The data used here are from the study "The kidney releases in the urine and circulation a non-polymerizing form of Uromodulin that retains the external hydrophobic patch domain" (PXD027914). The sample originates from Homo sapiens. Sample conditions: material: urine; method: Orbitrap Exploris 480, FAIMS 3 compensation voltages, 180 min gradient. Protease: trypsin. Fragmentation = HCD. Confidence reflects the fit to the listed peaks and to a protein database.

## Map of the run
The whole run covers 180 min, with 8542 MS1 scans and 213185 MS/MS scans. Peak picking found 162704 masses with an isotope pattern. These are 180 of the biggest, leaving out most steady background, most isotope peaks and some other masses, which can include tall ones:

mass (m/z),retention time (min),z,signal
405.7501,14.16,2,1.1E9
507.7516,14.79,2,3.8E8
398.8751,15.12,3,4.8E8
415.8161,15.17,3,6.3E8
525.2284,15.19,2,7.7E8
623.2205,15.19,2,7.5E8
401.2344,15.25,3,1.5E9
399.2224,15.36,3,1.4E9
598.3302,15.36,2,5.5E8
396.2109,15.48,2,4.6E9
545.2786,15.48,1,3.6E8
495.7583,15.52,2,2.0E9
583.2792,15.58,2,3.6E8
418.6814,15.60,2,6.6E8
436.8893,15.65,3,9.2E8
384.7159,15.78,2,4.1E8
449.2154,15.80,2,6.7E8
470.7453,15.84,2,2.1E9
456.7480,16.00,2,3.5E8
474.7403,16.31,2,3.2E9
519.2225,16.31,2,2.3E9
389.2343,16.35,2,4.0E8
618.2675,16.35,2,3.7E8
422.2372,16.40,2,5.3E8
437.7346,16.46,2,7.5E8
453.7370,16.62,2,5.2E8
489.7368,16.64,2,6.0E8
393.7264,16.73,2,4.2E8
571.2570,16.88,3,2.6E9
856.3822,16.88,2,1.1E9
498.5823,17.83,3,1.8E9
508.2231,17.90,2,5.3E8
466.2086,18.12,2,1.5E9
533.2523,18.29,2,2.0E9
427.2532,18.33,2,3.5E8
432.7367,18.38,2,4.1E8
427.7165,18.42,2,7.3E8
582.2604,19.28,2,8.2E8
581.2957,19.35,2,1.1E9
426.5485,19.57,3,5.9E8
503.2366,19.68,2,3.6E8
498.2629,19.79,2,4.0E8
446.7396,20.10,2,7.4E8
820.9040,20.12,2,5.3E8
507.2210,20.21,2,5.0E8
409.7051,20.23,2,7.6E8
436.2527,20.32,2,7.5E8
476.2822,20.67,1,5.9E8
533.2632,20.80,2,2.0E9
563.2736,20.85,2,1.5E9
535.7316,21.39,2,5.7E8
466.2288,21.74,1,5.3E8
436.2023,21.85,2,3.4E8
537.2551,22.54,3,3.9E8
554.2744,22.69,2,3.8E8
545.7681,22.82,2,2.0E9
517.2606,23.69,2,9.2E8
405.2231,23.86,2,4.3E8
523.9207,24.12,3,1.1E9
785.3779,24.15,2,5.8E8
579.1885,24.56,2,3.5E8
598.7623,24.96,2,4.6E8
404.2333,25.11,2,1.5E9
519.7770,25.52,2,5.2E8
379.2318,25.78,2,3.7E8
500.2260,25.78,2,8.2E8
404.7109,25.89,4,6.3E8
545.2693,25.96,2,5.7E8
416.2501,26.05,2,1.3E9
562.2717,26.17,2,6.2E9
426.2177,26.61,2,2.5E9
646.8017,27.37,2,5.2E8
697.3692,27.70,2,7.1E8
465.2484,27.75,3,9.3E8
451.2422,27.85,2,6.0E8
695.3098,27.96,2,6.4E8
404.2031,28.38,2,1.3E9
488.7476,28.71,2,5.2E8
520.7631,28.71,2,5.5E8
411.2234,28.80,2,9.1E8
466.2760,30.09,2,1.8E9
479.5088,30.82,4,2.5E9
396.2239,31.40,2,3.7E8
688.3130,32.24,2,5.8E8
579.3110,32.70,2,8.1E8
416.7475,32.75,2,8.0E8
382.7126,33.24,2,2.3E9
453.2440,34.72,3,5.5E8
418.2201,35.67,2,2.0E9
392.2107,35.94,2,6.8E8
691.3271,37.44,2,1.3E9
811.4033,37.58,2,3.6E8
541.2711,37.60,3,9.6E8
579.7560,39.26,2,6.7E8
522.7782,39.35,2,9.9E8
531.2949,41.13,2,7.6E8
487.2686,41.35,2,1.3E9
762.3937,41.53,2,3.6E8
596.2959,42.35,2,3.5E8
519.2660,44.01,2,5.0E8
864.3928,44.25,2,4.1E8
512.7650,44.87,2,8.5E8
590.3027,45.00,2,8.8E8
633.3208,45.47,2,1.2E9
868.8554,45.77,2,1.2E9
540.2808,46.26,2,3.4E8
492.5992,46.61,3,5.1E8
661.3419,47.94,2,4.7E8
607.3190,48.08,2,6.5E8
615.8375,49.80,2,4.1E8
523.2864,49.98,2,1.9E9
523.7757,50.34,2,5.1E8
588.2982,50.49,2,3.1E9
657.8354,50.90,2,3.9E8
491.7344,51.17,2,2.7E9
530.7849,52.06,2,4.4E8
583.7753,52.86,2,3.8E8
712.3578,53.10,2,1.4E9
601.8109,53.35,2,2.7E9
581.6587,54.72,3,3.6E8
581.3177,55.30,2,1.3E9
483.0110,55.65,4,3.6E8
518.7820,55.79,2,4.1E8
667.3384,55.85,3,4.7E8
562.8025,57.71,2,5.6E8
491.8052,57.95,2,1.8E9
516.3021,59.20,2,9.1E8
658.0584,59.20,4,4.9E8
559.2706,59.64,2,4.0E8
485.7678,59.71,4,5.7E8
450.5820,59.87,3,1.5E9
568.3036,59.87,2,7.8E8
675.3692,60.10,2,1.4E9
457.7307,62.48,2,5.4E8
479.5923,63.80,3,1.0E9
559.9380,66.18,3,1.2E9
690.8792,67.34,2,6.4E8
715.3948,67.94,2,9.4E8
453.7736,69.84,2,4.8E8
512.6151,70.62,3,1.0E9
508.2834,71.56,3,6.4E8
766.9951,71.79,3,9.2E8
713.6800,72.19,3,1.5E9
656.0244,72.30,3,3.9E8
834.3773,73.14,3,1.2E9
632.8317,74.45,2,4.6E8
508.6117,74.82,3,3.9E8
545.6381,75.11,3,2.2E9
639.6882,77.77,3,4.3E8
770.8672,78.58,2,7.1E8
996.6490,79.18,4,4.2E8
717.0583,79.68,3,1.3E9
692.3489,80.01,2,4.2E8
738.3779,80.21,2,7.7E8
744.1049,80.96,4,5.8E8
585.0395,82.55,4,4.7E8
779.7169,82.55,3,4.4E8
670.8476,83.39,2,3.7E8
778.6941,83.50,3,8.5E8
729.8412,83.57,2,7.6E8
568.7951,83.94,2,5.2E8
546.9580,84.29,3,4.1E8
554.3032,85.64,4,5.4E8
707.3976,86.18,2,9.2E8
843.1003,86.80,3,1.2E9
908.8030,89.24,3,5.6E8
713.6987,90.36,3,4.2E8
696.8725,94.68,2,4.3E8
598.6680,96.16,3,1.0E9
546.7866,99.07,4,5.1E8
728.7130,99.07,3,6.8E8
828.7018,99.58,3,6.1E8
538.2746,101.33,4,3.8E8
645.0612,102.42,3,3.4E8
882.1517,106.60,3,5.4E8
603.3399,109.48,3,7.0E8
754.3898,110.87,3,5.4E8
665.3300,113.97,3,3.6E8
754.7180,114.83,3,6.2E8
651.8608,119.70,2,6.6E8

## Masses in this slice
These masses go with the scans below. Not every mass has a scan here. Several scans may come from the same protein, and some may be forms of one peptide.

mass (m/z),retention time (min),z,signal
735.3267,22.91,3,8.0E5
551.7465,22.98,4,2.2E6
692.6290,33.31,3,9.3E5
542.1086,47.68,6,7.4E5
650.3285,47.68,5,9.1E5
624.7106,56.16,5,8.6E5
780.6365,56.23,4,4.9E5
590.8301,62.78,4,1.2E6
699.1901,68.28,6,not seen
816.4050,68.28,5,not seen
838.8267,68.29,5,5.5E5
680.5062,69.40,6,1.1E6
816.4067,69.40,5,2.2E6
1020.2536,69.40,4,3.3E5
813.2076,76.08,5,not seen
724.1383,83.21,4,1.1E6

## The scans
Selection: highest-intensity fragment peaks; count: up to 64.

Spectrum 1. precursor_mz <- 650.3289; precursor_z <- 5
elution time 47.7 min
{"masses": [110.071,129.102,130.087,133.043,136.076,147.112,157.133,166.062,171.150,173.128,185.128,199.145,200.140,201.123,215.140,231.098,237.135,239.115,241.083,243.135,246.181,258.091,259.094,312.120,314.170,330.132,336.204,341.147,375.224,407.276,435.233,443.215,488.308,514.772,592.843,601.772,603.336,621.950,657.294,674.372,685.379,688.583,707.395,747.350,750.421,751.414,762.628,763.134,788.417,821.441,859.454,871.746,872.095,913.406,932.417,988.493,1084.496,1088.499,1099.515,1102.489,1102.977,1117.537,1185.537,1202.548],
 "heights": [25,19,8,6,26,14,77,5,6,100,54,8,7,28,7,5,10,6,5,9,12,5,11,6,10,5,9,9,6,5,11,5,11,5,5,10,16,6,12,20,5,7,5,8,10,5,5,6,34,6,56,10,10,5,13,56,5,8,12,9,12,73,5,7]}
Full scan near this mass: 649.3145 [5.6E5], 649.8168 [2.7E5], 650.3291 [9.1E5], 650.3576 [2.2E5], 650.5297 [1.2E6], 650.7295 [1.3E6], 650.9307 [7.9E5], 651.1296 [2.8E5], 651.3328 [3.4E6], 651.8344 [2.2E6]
Proposed peptides:
1. SLVVVHPLAKPGADPC[+57.0215]LYQNGGC[+57.0215]EHIC[+57.0215]KK | 0.90
Fragment assignments: y1 147.112 | y3 435.233 | y5 685.379 | y9 1088.499 | y10 1202.548 | y10++ 601.772 | y15++ 932.417 | y15+++ 621.950 | y19++ 1102.489 | y23+++ 871.746 | b2 201.123 | b16++ 821.441 | y1-H2O 129.102 | y1-NH3 130.087 | y11-NH3++ 657.294 | a2 173.128 | int(VVH) 336.204 | int(PGAD) 341.147 | imm(H) 110.071 | imm(C(cam)) 133.043 | imm(Y) 136.076

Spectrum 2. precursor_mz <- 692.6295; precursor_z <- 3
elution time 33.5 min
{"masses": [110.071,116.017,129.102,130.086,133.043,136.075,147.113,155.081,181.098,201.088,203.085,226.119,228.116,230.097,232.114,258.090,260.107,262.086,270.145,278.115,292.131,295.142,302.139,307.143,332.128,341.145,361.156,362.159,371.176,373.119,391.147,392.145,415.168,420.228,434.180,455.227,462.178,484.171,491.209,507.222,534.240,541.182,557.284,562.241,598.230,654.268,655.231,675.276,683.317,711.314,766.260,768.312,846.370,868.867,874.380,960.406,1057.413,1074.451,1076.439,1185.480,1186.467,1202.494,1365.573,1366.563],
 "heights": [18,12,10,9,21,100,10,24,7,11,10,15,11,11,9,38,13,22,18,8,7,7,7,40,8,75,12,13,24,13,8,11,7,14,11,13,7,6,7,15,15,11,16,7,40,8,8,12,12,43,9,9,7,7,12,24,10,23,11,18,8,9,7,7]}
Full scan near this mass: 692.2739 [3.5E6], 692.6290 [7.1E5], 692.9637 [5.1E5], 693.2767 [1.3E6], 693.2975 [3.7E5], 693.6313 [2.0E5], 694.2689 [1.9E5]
Proposed peptides:
1. PGADPC[+57.0215]LYQNGGC[+57.0215]EHIC[+57.0215]K | 0.99
Fragment assignments: y1 147.113 | y2 307.143 | y3 420.228 | y4 557.284 | y6 846.370 | y8 960.406 | y9 1074.451 | y10 1202.494 | y11 1365.573 | b2 155.081 | b3 226.119 | b4 341.145 | b6 598.230 | b7 711.314 | b8 874.380 | y1-H2O 129.102 | y1-NH3 130.086 | y6-NH3++ 415.168 | y9-NH3 1057.413 | y10-NH3 1185.480 | a7 683.317 | int(PC[+57.0215]-CO) 230.097 | int(PC[+57.0215]) 258.090 | int(YQ) 292.131 | int(PC[+57.0215]L) 371.176 | int(DPC[+57.0215]) 373.119 | int(PC[+57.0215]LY) 534.240 | imm(H) 110.071 | imm(C(cam)) 133.043 | imm(Y) 136.075

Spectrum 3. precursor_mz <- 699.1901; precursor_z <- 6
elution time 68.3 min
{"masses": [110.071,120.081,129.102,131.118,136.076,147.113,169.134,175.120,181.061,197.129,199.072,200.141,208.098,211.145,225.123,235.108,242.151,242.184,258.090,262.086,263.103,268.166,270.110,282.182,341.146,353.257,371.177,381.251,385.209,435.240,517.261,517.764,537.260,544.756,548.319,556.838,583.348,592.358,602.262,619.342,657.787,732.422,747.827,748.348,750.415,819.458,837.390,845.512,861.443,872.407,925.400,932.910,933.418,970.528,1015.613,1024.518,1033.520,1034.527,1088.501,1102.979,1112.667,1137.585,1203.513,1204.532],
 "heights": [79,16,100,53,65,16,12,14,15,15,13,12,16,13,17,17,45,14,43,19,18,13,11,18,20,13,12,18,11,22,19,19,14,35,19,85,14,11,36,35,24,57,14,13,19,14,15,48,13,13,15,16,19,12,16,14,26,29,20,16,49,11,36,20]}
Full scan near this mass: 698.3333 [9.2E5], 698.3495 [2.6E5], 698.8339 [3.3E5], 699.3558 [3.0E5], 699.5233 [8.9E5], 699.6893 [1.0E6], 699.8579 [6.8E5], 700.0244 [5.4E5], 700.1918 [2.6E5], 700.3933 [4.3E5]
Against scan 1, the neutral mass is about 942.49 Da heavier. Shared peaks include that scan's y1, y3 and y9.
Proposed peptides:
1. LQGSMLKPSSLVVVHPLAKPGADPC[+57.0215]LYQN[+0.9840]GGC[+57.0215]EHIC[+57.0215]KK | 0.60
2. another sequence or form | 0.40
Fragment assignments: y1 147.113 | y3 435.240 | y4 548.319 | y9 1088.501 | y9++ 544.756 | y10 1203.513 | y10++ 602.262 | y12++ 747.827 | y15++ 932.910 | y19++ 1102.979 | b2 242.151 | y1-H2O 129.102 | y11-NH3++ 657.787 | b2-NH3 225.123 | int(PLA) 282.182 | int(PGAD) 341.146 | int(PC[+57.0215]L) 371.177 | int(PSSL) 385.209 | int(PSSLVV) 583.348 | imm(H) 110.071 | imm(Y) 136.076 | y15++ M+1 933.418

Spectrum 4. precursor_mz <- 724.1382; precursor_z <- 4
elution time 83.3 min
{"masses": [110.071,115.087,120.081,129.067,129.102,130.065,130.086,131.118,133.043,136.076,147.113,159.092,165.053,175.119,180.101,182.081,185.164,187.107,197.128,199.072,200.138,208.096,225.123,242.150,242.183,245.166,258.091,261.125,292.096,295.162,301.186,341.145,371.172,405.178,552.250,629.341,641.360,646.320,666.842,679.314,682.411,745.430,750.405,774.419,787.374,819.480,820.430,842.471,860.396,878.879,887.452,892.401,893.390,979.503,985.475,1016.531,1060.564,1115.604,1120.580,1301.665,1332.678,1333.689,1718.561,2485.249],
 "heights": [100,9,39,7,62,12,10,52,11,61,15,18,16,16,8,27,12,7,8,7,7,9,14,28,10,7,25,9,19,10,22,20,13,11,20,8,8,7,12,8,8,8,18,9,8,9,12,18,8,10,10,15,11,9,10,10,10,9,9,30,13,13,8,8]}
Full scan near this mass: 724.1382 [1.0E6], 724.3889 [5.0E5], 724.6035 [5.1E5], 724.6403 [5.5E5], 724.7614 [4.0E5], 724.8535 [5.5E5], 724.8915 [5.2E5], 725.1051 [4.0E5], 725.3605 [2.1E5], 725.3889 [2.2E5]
Proposed peptides:
1. LQGSM[+15.9949]LKPSSLVVVHPLAKPGADPC[+57.0215]LY | 0.90
Fragment assignments: y1 182.081 | y2 295.162 | y4 552.250 | y8 892.401 | y12 1301.665 | y20++ 1060.564 | b2 242.150 | b6 646.320 | b7 774.419 | b12++ 629.341 | y21-H2O++ 1115.604 | b2-NH3 225.123 | int(GSM[+15.9949]) 292.096 | int(PGAD) 341.145 | int(PC[+57.0215]L) 371.172 | int(GSM[+15.9949]L) 405.178 | imm(H) 110.071 | imm(C(cam)) 133.043 | imm(Y) 136.076

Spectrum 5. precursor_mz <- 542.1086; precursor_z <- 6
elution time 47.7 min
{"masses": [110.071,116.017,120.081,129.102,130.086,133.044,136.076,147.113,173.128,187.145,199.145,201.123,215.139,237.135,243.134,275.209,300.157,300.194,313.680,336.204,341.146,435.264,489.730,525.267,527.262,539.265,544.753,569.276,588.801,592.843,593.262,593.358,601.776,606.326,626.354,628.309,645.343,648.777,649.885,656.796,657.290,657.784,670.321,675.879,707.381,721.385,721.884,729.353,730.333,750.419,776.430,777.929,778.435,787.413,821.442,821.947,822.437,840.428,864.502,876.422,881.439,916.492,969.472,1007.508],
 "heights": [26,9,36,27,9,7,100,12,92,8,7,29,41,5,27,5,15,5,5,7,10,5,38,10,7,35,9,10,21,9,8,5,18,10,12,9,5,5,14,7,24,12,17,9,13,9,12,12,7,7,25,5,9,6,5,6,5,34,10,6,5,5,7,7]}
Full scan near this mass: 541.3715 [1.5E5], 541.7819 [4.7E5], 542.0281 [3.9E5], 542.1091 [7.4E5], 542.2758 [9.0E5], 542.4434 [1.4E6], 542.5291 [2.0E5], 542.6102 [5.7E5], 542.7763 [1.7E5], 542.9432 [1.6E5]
Same neutral mass as scan 1, at another charge and at about the same time. Recurring here: scan 1's b2, b16++, y1 and y10++.
Proposed peptides:
1. SLVVVHPLAKPGADPC[+57.0215]LYQNGGC[+57.0215]EHIC[+57.0215]KK | 0.80
2. another sequence or form | 0.20
Fragment assignments: y1 147.113 | y2 275.209 | y9++ 544.753 | y10++ 601.776 | b2 201.123 | b3 300.194 | b16++ 821.442 | y1-H2O 129.102 | y1-NH3 130.086 | y10-NH3++ 593.262 | y11-H2O++ 656.796 | y11-NH3++ 657.290 | a2 173.128 | p-NH3^6 539.265 | int(VVH) 336.204 | int(PGAD) 341.146 | imm(H) 110.071 | imm(C(cam)) 133.044 | imm(Y) 136.076 | b16++ M+1 821.947

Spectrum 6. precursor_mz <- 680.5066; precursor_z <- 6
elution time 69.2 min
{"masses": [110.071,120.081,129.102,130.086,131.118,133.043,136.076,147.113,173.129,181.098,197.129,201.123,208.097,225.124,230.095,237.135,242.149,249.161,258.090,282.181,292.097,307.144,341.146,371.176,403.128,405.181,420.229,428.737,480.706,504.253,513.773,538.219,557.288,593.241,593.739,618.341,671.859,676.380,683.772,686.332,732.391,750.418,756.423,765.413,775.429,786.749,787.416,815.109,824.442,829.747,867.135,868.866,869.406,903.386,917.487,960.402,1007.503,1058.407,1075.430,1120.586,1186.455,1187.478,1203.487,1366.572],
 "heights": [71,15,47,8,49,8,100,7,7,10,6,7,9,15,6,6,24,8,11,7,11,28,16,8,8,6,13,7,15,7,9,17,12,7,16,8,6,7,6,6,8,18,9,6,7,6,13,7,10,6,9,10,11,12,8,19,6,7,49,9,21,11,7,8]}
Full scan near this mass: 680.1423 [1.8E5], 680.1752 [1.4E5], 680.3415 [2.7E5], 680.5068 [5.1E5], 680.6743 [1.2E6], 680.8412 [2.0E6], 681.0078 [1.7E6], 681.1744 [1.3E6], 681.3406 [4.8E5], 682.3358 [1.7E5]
Proposed peptides:
1. LQGSM[+15.9949]LKPSSLVVVHPLAKPGADPC[+57.0215]LYQN[+0.9840]GGC[+57.0215]EHIC[+57.0215]K | 0.40
2. LQGSMLKPSSLVVVHPLAKP[+15.9949]GADPC[+57.0215]LYQN[+0.9840]GGC[+57.0215]EHIC[+57.0215]K | 0.40
3. another sequence or form | 0.20
Same sequence; the site is what is uncertain.
Fragment assignments for the first candidate: y1 147.113 | y2 307.144 | y3 420.229 | y4 557.288 | y5 686.332 | y7 903.386 | y8 960.402 | y8++ 480.706 | y9 1075.430 | y9++ 538.219 | y10 1203.487 | y11 1366.572 | y11++ 683.772 | y14++ 868.866 | b2 242.149 | b25+++ 867.135 | y1-H2O 129.102 | y1-NH3 130.086 | y9-NH3 1058.407 | y10-NH3 1186.455 | y10-H2O++ 593.241 | y10-NH3++ 593.739 | b2-NH3 225.124 | int(SL-CO) 173.129 | int(SL) 201.123 | int(PC[+57.0215]-CO) 230.095 | int(VH) 237.135 | int(PC[+57.0215]) 258.090 | int(PLA) 282.181 | int(GSM[+15.9949]) 292.097 | int(PGAD) 341.146 | int(PC[+57.0215]L) 371.176 | int(GSM[+15.9949]L) 405.181 | imm(H) 110.071 | imm(C(cam)) 133.043 | imm(Y) 136.076

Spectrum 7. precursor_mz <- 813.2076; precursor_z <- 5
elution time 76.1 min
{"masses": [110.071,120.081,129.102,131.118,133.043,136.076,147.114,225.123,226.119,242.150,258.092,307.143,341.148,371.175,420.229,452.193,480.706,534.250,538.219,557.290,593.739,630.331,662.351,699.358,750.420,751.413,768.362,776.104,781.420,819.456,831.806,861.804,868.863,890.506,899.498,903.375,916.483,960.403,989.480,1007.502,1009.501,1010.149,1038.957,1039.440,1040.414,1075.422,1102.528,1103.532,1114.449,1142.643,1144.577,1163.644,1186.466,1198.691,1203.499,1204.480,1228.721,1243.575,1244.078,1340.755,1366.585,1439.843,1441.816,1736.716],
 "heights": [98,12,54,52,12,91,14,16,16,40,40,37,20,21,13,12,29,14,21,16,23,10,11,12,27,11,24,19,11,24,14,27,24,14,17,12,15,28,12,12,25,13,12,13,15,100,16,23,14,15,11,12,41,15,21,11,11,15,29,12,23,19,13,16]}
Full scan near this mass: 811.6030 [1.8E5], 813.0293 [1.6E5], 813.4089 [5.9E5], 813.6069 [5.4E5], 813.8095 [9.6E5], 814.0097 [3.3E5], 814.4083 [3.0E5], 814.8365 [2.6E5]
Against scan 2, this peptide measures about 1986.13 Da heavier. Recurring here: that scan's y1, y2, y3, y4 and y8.
Proposed peptides:
1. LQGSMLKPSSLVVVHPLAKPGADPC[+57.0215]LYQN[+0.9840]GGC[+57.0215]EHIC[+57.0215]K | 0.90
Fragment assignments: y1 147.114 | y2 307.143 | y3 420.229 | y4 557.290 | y7 903.375 | y7++ 452.193 | y8 960.403 | y8++ 480.706 | y9 1075.422 | y9++ 538.219 | y10 1203.499 | y14 1736.716 | y14++ 868.863 | y22++ 1243.575 | b2 242.150 | b6 630.331 | b11 1142.643 | b13 1340.755 | b14 1439.843 | b23++ 1163.644 | b23+++ 776.104 | b25+++ 861.804 | b26+++ 899.498 | y1-H2O 129.102 | y10-NH3 1186.466 | y10-NH3++ 593.739 | b2-NH3 225.123 | int(PGA) 226.119 | int(PC[+57.0215]) 258.092 | int(PGAD) 341.148 | int(PC[+57.0215]L) 371.175 | imm(H) 110.071 | imm(C(cam)) 133.043 | imm(Y) 136.076 | y22++ M+1 1244.078

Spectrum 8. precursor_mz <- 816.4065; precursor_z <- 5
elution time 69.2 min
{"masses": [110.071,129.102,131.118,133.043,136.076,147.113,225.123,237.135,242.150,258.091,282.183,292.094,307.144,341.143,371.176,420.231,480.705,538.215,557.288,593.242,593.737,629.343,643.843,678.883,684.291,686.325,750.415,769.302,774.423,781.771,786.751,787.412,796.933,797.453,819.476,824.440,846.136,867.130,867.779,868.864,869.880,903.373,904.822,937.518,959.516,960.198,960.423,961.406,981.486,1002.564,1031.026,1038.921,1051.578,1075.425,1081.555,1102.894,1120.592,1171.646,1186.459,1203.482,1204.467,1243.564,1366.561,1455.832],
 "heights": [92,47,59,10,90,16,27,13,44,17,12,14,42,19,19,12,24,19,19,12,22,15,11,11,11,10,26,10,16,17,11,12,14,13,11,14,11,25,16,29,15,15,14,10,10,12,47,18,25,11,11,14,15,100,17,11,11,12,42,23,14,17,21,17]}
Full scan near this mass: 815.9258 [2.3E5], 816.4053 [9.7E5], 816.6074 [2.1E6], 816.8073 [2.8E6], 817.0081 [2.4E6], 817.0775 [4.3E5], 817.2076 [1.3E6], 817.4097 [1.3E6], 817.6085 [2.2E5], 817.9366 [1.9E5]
Relative to scan 7, the neutral mass is about 15.99 Da heavier. The peaks in common include that scan's y4, y7, y8++, y9, y9++, y10, y14++ and y22++. Moved by the same mass, divided by the ion's charge: scan 7's b14 to 1455.832, b23++ to 1171.646, b25+++ to 867.130, b26+++ to 904.822.
Proposed peptides:
1. LQGSM[+15.9949]LKPSSLVVVHPLAKPGADPC[+57.0215]LYQN[+0.9840]GGC[+57.0215]EHIC[+57.0215]K | 0.95
Fragment assignments: y1 147.113 | y2 307.144 | y3 420.231 | y4 557.288 | y5 686.325 | y7 903.373 | y8++ 480.705 | y9 1075.425 | y9++ 538.215 | y10 1203.482 | y11 1366.561 | y14++ 868.864 | y18++ 1038.921 | y22++ 1243.564 | b2 242.150 | b7 774.423 | b12++ 629.343 | b13++ 678.883 | b14 1455.832 | b15++ 796.933 | b18++ 937.518 | b23++ 1171.646 | b25+++ 867.130 | b26+++ 904.822 | y1-H2O 129.102 | y10-NH3 1186.459 | y10-H2O++ 593.242 | y10-NH3++ 593.737 | b2-NH3 225.123 | int(VH) 237.135 | int(PC[+57.0215]) 258.091 | int(PLA) 282.183 | int(GSM[+15.9949]) 292.094 | int(PGAD) 341.143 | int(PC[+57.0215]L) 371.176 | imm(H) 110.071 | imm(C(cam)) 133.043 | imm(Y) 136.076

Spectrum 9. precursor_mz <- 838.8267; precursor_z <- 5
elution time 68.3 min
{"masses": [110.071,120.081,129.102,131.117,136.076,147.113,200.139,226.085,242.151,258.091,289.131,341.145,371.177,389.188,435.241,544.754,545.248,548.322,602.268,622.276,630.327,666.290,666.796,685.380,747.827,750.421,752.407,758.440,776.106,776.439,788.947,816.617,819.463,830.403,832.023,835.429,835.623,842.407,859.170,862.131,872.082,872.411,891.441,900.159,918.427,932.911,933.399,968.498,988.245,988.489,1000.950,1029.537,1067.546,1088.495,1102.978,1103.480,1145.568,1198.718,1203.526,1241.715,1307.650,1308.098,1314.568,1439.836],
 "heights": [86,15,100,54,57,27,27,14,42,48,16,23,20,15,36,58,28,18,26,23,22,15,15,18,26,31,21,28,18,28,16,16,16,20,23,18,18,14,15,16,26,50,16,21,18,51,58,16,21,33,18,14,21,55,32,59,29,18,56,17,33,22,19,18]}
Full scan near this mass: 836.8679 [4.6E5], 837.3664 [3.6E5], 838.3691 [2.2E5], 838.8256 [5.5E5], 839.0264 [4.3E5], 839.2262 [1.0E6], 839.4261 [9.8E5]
Compared with scan 7, this peptide measures about 128.10 Da heavier. Shared peaks include scan 7's b2, b6, b14, b23+++ and y1. Moved by the same mass, divided by the ion's charge: that scan's y2 to 435.241 (y3 here), y3 to 548.322 (y4 here), y4 to 685.380 (y5 here), y8 to 1088.495 (y9 here), y8++ to 544.754 (y9++ here).
Proposed peptides:
1. LQGSMLKPSSLVVVHPLAKPGADPC[+57.0215]LYQN[+0.9840]GGC[+57.0215]EHIC[+57.0215]KK | 0.90
Fragment assignments: y1 147.113 | y3 435.241 | y4 548.322 | y5 685.380 | y9 1088.495 | y9++ 544.754 | y10 1203.526 | y10++ 602.268 | y11++ 666.290 | y12++ 747.827 | y15++ 932.911 | y15+++ 622.276 | y19++ 1102.978 | y23+++ 872.082 | b2 242.151 | b6 630.327 | b10 1029.537 | b14 1439.836 | b15++ 788.947 | b23+++ 776.106 | y1-H2O 129.102 | y11-NH3 1314.568 | p-NH3^5 835.429 | int(AK) 200.139 | int(PC[+57.0215]) 258.091 | int(C[+57.0215]K) 289.131 | int(PGAD) 341.145 | int(PC[+57.0215]L) 371.177 | int(GSML) 389.188 | imm(H) 110.071 | imm(Y) 136.076 | y11++ M+1 666.796 | b23+++ M+1 776.439 | p-NH3^5 M+1 835.623 | y23+++ M+1 872.411 | y19++ M+1 1103.480

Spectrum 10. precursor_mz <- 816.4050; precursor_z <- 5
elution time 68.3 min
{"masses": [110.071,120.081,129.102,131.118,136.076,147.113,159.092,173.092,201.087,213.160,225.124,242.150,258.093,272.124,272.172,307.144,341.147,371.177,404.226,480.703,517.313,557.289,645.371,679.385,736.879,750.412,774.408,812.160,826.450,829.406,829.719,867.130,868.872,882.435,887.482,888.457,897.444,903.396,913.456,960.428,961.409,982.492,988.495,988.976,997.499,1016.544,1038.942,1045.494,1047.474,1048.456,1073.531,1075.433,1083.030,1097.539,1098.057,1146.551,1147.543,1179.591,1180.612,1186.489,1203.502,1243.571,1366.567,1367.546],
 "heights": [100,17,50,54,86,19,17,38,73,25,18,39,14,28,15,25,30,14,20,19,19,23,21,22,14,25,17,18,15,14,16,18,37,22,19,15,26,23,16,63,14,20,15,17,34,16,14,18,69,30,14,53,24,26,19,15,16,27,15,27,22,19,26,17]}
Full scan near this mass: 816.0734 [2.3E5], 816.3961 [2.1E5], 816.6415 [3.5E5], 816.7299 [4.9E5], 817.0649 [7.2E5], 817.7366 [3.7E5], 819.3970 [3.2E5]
Same precursor as scan 8. The peaks in common include that scan's y4, y8++, y9, y10, y11, y14++, y18++ and y22++.
Proposed peptides:
1. LQGSM[+15.9949]LKPSSLVVVHPLAKPGADPC[+57.0215]LYQN[+0.9840]GGC[+57.0215]EHIC[+57.0215]K | 0.80
2. another sequence or form | 0.20
Fragment assignments: y1 147.113 | y2 307.144 | y4 557.289 | y7 903.396 | y8++ 480.703 | y9 1075.433 | y10 1203.502 | y11 1366.567 | y14++ 868.872 | y18++ 1038.942 | y22++ 1243.571 | b2 242.150 | b7 774.408 | b25+++ 867.130 | y1-H2O 129.102 | b2-NH3 225.124 | int(PSS) 272.124 | int(PGAD) 341.147 | int(PC[+57.0215]L) 371.177 | imm(H) 110.071 | imm(Y) 136.076

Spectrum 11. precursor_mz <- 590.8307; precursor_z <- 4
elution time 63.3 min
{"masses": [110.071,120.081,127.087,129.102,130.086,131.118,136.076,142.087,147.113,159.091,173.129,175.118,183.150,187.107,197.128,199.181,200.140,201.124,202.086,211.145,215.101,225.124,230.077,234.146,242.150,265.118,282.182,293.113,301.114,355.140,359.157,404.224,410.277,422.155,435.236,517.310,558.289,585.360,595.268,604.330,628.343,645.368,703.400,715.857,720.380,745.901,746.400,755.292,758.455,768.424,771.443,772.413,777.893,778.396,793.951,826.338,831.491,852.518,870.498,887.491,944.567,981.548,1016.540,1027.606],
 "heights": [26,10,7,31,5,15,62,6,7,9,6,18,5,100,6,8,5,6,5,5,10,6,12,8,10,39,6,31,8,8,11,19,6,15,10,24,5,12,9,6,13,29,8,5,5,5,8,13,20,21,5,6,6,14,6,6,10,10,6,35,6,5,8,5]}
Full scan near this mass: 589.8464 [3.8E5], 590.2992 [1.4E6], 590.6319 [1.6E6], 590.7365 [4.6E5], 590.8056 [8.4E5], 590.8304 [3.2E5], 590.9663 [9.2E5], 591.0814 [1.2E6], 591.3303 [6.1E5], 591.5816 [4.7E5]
Compared with scan 4, the neutral mass is about 533.23 Da lighter. Shared peaks include that scan's b2. Moved by the same mass, divided by the ion's charge: that scan's y12 to 768.424 (y8 here), y20++ to 793.951 (y16++ here).
Proposed peptides:
1. LQGSM[+15.9949]LKPSSLVVVHPLAKPGAD | 0.60
2. another sequence or form | 0.40
Fragment assignments: y4 359.157 | y6 558.289 | y8 768.424 | y16++ 793.951 | b2 242.150 | b2-NH3 225.124 | imm(H) 110.071

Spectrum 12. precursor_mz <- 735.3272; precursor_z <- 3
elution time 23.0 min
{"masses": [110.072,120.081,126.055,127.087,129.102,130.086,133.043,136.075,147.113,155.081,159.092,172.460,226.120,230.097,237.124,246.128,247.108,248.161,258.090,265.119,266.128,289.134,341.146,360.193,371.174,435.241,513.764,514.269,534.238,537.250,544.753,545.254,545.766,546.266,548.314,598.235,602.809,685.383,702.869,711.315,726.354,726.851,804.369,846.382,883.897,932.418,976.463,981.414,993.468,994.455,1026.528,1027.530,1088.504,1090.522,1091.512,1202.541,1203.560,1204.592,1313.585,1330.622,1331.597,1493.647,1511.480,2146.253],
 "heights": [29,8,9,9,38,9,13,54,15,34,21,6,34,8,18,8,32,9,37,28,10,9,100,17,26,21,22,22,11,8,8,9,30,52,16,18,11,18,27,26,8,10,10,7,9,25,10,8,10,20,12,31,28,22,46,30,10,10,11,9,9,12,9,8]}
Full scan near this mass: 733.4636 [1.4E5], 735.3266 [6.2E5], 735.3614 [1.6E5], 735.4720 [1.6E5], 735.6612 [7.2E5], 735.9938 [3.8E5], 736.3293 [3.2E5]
Against scan 2, this peptide measures about 128.09 Da heavier. Shared peaks include scan 2's b2, b3, b4, b6, b7 and y1. Moved by the same mass: that scan's y2 to 435.241 (y3 here), y3 to 548.314 (y4 here), y4 to 685.383 (y5 here), y8 to 1088.504 (y9 here), y9 to 1202.541 (y10 here).
Proposed peptides:
1. PGADPC[+57.0215]LYQNGGC[+57.0215]EHIC[+57.0215]KK | 0.99
Fragment assignments: y1 147.113 | y3 435.241 | y4 548.314 | y5 685.383 | y9 1088.504 | y9++ 544.753 | y10 1202.541 | y11 1330.622 | y12 1493.647 | y14++ 883.897 | y15++ 932.418 | b2 155.081 | b3 226.120 | b4 341.146 | b6 598.235 | b7 711.315 | y1-H2O 129.102 | y1-NH3 130.086 | y11-NH3 1313.585 | y16-NH3++ 981.414 | a2 127.087 | int(PC[+57.0215]-CO) 230.097 | int(PC[+57.0215]) 258.090 | int(C[+57.0215]K) 289.134 | int(PC[+57.0215]L) 371.174 | int(PC[+57.0215]LY) 534.238 | imm(H) 110.072 | imm(C(cam)) 133.043 | imm(Y) 136.075 | y9++ M+1 545.254

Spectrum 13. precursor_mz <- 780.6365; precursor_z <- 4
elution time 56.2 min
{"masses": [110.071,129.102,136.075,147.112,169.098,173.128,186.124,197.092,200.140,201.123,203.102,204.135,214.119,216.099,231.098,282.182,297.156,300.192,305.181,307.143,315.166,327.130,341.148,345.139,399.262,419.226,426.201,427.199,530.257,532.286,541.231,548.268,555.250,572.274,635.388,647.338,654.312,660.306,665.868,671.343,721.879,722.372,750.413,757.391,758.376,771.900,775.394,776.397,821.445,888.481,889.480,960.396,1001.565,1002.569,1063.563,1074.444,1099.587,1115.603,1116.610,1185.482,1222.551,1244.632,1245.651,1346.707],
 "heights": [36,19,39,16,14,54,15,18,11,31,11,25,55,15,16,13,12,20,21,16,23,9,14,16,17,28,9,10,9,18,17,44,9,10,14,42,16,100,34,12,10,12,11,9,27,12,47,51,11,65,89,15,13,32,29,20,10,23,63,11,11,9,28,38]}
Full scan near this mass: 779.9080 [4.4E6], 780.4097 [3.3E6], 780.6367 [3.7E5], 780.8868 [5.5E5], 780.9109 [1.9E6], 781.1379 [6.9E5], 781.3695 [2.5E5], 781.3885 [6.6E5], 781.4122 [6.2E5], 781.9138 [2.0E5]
Relative to scan 1, this peptide measures about 128.09 Da lighter. The peaks in common include that scan's b2, b16++ and y1. Shifted by that mass: that scan's y3 to 307.143 (y2 here), y9 to 960.396 (y8 here), y10 to 1074.444 (y9 here).
Proposed peptides:
1. SLVVVHPLAKPGADPC[+57.0215]LYQNGGC[+57.0215]EHIC[+57.0215]K | 0.90
Fragment assignments: y1 147.112 | y2 307.143 | y8 960.396 | y9 1074.444 | b2 201.123 | b3 300.192 | b4 399.262 | b6 635.388 | b16++ 821.445 | y1-H2O 129.102 | y10-NH3 1185.482 | b3-H2O 282.182 | a2 173.128 | int(PGAD) 341.148 | imm(H) 110.071 | imm(Y) 136.075

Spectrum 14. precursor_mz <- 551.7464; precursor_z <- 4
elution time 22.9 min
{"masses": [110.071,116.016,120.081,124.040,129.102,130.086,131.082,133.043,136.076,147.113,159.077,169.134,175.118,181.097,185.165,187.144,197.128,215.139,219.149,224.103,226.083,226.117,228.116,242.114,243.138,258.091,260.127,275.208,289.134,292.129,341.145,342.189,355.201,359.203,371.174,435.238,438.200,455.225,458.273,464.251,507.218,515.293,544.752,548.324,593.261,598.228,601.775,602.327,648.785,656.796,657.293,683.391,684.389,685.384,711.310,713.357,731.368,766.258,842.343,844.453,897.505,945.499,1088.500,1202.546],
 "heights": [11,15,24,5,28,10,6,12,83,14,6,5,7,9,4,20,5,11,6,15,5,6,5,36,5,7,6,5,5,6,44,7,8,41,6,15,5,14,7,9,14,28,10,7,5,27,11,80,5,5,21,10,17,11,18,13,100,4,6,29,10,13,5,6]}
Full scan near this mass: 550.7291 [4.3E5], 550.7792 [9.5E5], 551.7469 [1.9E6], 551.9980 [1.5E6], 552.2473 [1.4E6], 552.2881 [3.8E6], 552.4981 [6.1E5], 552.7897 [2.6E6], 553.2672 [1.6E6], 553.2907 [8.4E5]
The same neutral mass as scan 12, in a different charge state and at about the same time. The peaks in common include scan 12's b7, y1, y3, y4, y5, y9, y9++ and y10.
Proposed peptides:
1. PGADPC[+57.0215]LYQNGGC[+57.0215]EHIC[+57.0215]KK | 0.99
Fragment assignments: y1 147.113 | y2 275.208 | y3 435.238 | y4 548.324 | y5 685.384 | y9 1088.500 | y9++ 544.752 | y10 1202.546 | y10++ 601.775 | b3 226.117 | b4 341.145 | b5 438.200 | b6 598.228 | b7 711.310 | y1-H2O 129.102 | y1-NH3 130.086 | y10-NH3++ 593.261 | y11-H2O++ 656.796 | y11-NH3++ 657.293 | int(PC[+57.0215]L) 371.174 | imm(H) 110.071 | imm(C(cam)) 133.043 | imm(Y) 136.076

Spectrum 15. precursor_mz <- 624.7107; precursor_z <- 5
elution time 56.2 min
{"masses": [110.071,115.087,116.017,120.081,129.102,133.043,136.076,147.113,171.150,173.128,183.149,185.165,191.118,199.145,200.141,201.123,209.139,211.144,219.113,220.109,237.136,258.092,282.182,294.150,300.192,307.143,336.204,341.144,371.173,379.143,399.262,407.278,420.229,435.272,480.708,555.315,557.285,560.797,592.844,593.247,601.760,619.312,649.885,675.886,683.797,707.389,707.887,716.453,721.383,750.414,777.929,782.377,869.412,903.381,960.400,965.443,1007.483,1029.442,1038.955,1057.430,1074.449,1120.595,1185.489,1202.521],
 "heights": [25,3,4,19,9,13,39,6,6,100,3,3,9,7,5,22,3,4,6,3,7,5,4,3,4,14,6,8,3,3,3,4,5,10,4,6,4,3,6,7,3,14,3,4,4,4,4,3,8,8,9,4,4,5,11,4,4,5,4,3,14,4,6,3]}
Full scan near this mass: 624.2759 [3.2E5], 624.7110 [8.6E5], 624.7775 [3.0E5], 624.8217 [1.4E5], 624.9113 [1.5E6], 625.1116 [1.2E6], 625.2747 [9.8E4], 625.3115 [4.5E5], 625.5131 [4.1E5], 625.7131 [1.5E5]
The same neutral mass as scan 13, at another charge and at about the same time. Recurring here: that scan's b2, b3, b4, y1, y2, y8 and y9.
Proposed peptides:
1. SLVVVHPLAKPGADPC[+57.0215]LYQNGGC[+57.0215]EHIC[+57.0215]K | 0.90
Fragment assignments: y1 147.113 | y2 307.143 | y3 420.229 | y4 557.285 | y7 903.381 | y8 960.400 | y8++ 480.708 | y9 1074.449 | y10 1202.521 | y10++ 601.760 | b2 201.123 | b3 300.192 | b4 399.262 | y1-H2O 129.102 | y9-NH3 1057.430 | y10-NH3 1185.489 | y10-NH3++ 593.247 | y18-H2O++ 1029.442 | b3-H2O 282.182 | a2 173.128 | int(VV-CO) 171.150 | int(PL-CO) 183.149 | int(VV) 199.145 | int(AK) 200.141 | int(VH-CO) 209.139 | int(PL) 211.144 | int(VH) 237.136 | int(PC[+57.0215]) 258.092 | int(VVH) 336.204 | int(PGAD) 341.144 | int(PC[+57.0215]L) 371.173 | int(VVVH) 435.272 | imm(H) 110.071 | imm(C(cam)) 133.043 | imm(Y) 136.076

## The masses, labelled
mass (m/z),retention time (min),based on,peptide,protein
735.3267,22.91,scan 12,PGADPC[+57.0215]LYQNGGC[+57.0215]EHIC[+57.0215]KK,EGF
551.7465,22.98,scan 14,PGADPC[+57.0215]LYQNGGC[+57.0215]EHIC[+57.0215]KK,EGF
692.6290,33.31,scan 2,PGADPC[+57.0215]LYQNGGC[+57.0215]EHIC[+57.0215]K,EGF
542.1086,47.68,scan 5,SLVVVHPLAKPGADPC[+57.0215]LYQNGGC[+57.0215]EHIC[+57.0215]KK (uncertain),"EGF, if the peptide is right"
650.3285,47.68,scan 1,SLVVVHPLAKPGADPC[+57.0215]LYQNGGC[+57.0215]EHIC[+57.0215]KK,EGF
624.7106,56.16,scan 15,SLVVVHPLAKPGADPC[+57.0215]LYQNGGC[+57.0215]EHIC[+57.0215]K,EGF
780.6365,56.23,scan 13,SLVVVHPLAKPGADPC[+57.0215]LYQNGGC[+57.0215]EHIC[+57.0215]K,EGF
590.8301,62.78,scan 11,LQGSM[+15.9949]LKPSSLVVVHPLAKPGAD (uncertain),"EGF, if the peptide is right"
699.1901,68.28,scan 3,LQGSMLKPSSLVVVHPLAKPGADPC[+57.0215]LYQN[+0.9840]GGC[+57.0215]EHIC[+57.0215]KK (uncertain),"EGF, if the peptide is right"
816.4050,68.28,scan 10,LQGSM[+15.9949]LKPSSLVVVHPLAKPGADPC[+57.0215]LYQN[+0.9840]GGC[+57.0215]EHIC[+57.0215]K (uncertain),"EGF, if the peptide is right"
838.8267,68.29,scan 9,LQGSMLKPSSLVVVHPLAKPGADPC[+57.0215]LYQN[+0.9840]GGC[+57.0215]EHIC[+57.0215]KK,EGF
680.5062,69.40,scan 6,LQGSM[+15.9949]LKPSSLVVVHPLAKPGADPC[+57.0215]LYQN[+0.9840]GGC[+57.0215]EHIC[+57.0215]K (site uncertain),EGF
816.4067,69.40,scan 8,LQGSM[+15.9949]LKPSSLVVVHPLAKPGADPC[+57.0215]LYQN[+0.9840]GGC[+57.0215]EHIC[+57.0215]K,EGF
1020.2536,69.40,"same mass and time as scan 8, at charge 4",LQGSM[+15.9949]LKPSSLVVVHPLAKPGADPC[+57.0215]LYQN[+0.9840]GGC[+57.0215]EHIC[+57.0215]K,EGF
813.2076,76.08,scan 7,LQGSMLKPSSLVVVHPLAKPGADPC[+57.0215]LYQN[+0.9840]GGC[+57.0215]EHIC[+57.0215]K,EGF
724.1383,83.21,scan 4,LQGSM[+15.9949]LKPSSLVVVHPLAKPGADPC[+57.0215]LY,EGF

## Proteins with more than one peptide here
- Scans 1, 2, 4, 6, 7, 8, 9, 12, 13, 14 and 15: 7 peptides of Pro-epidermal growth factor (EGF, P01133). These scans cover residues 721-758 of its 1207 residues. Scans 3, 5, 10 and 11 may belong here too.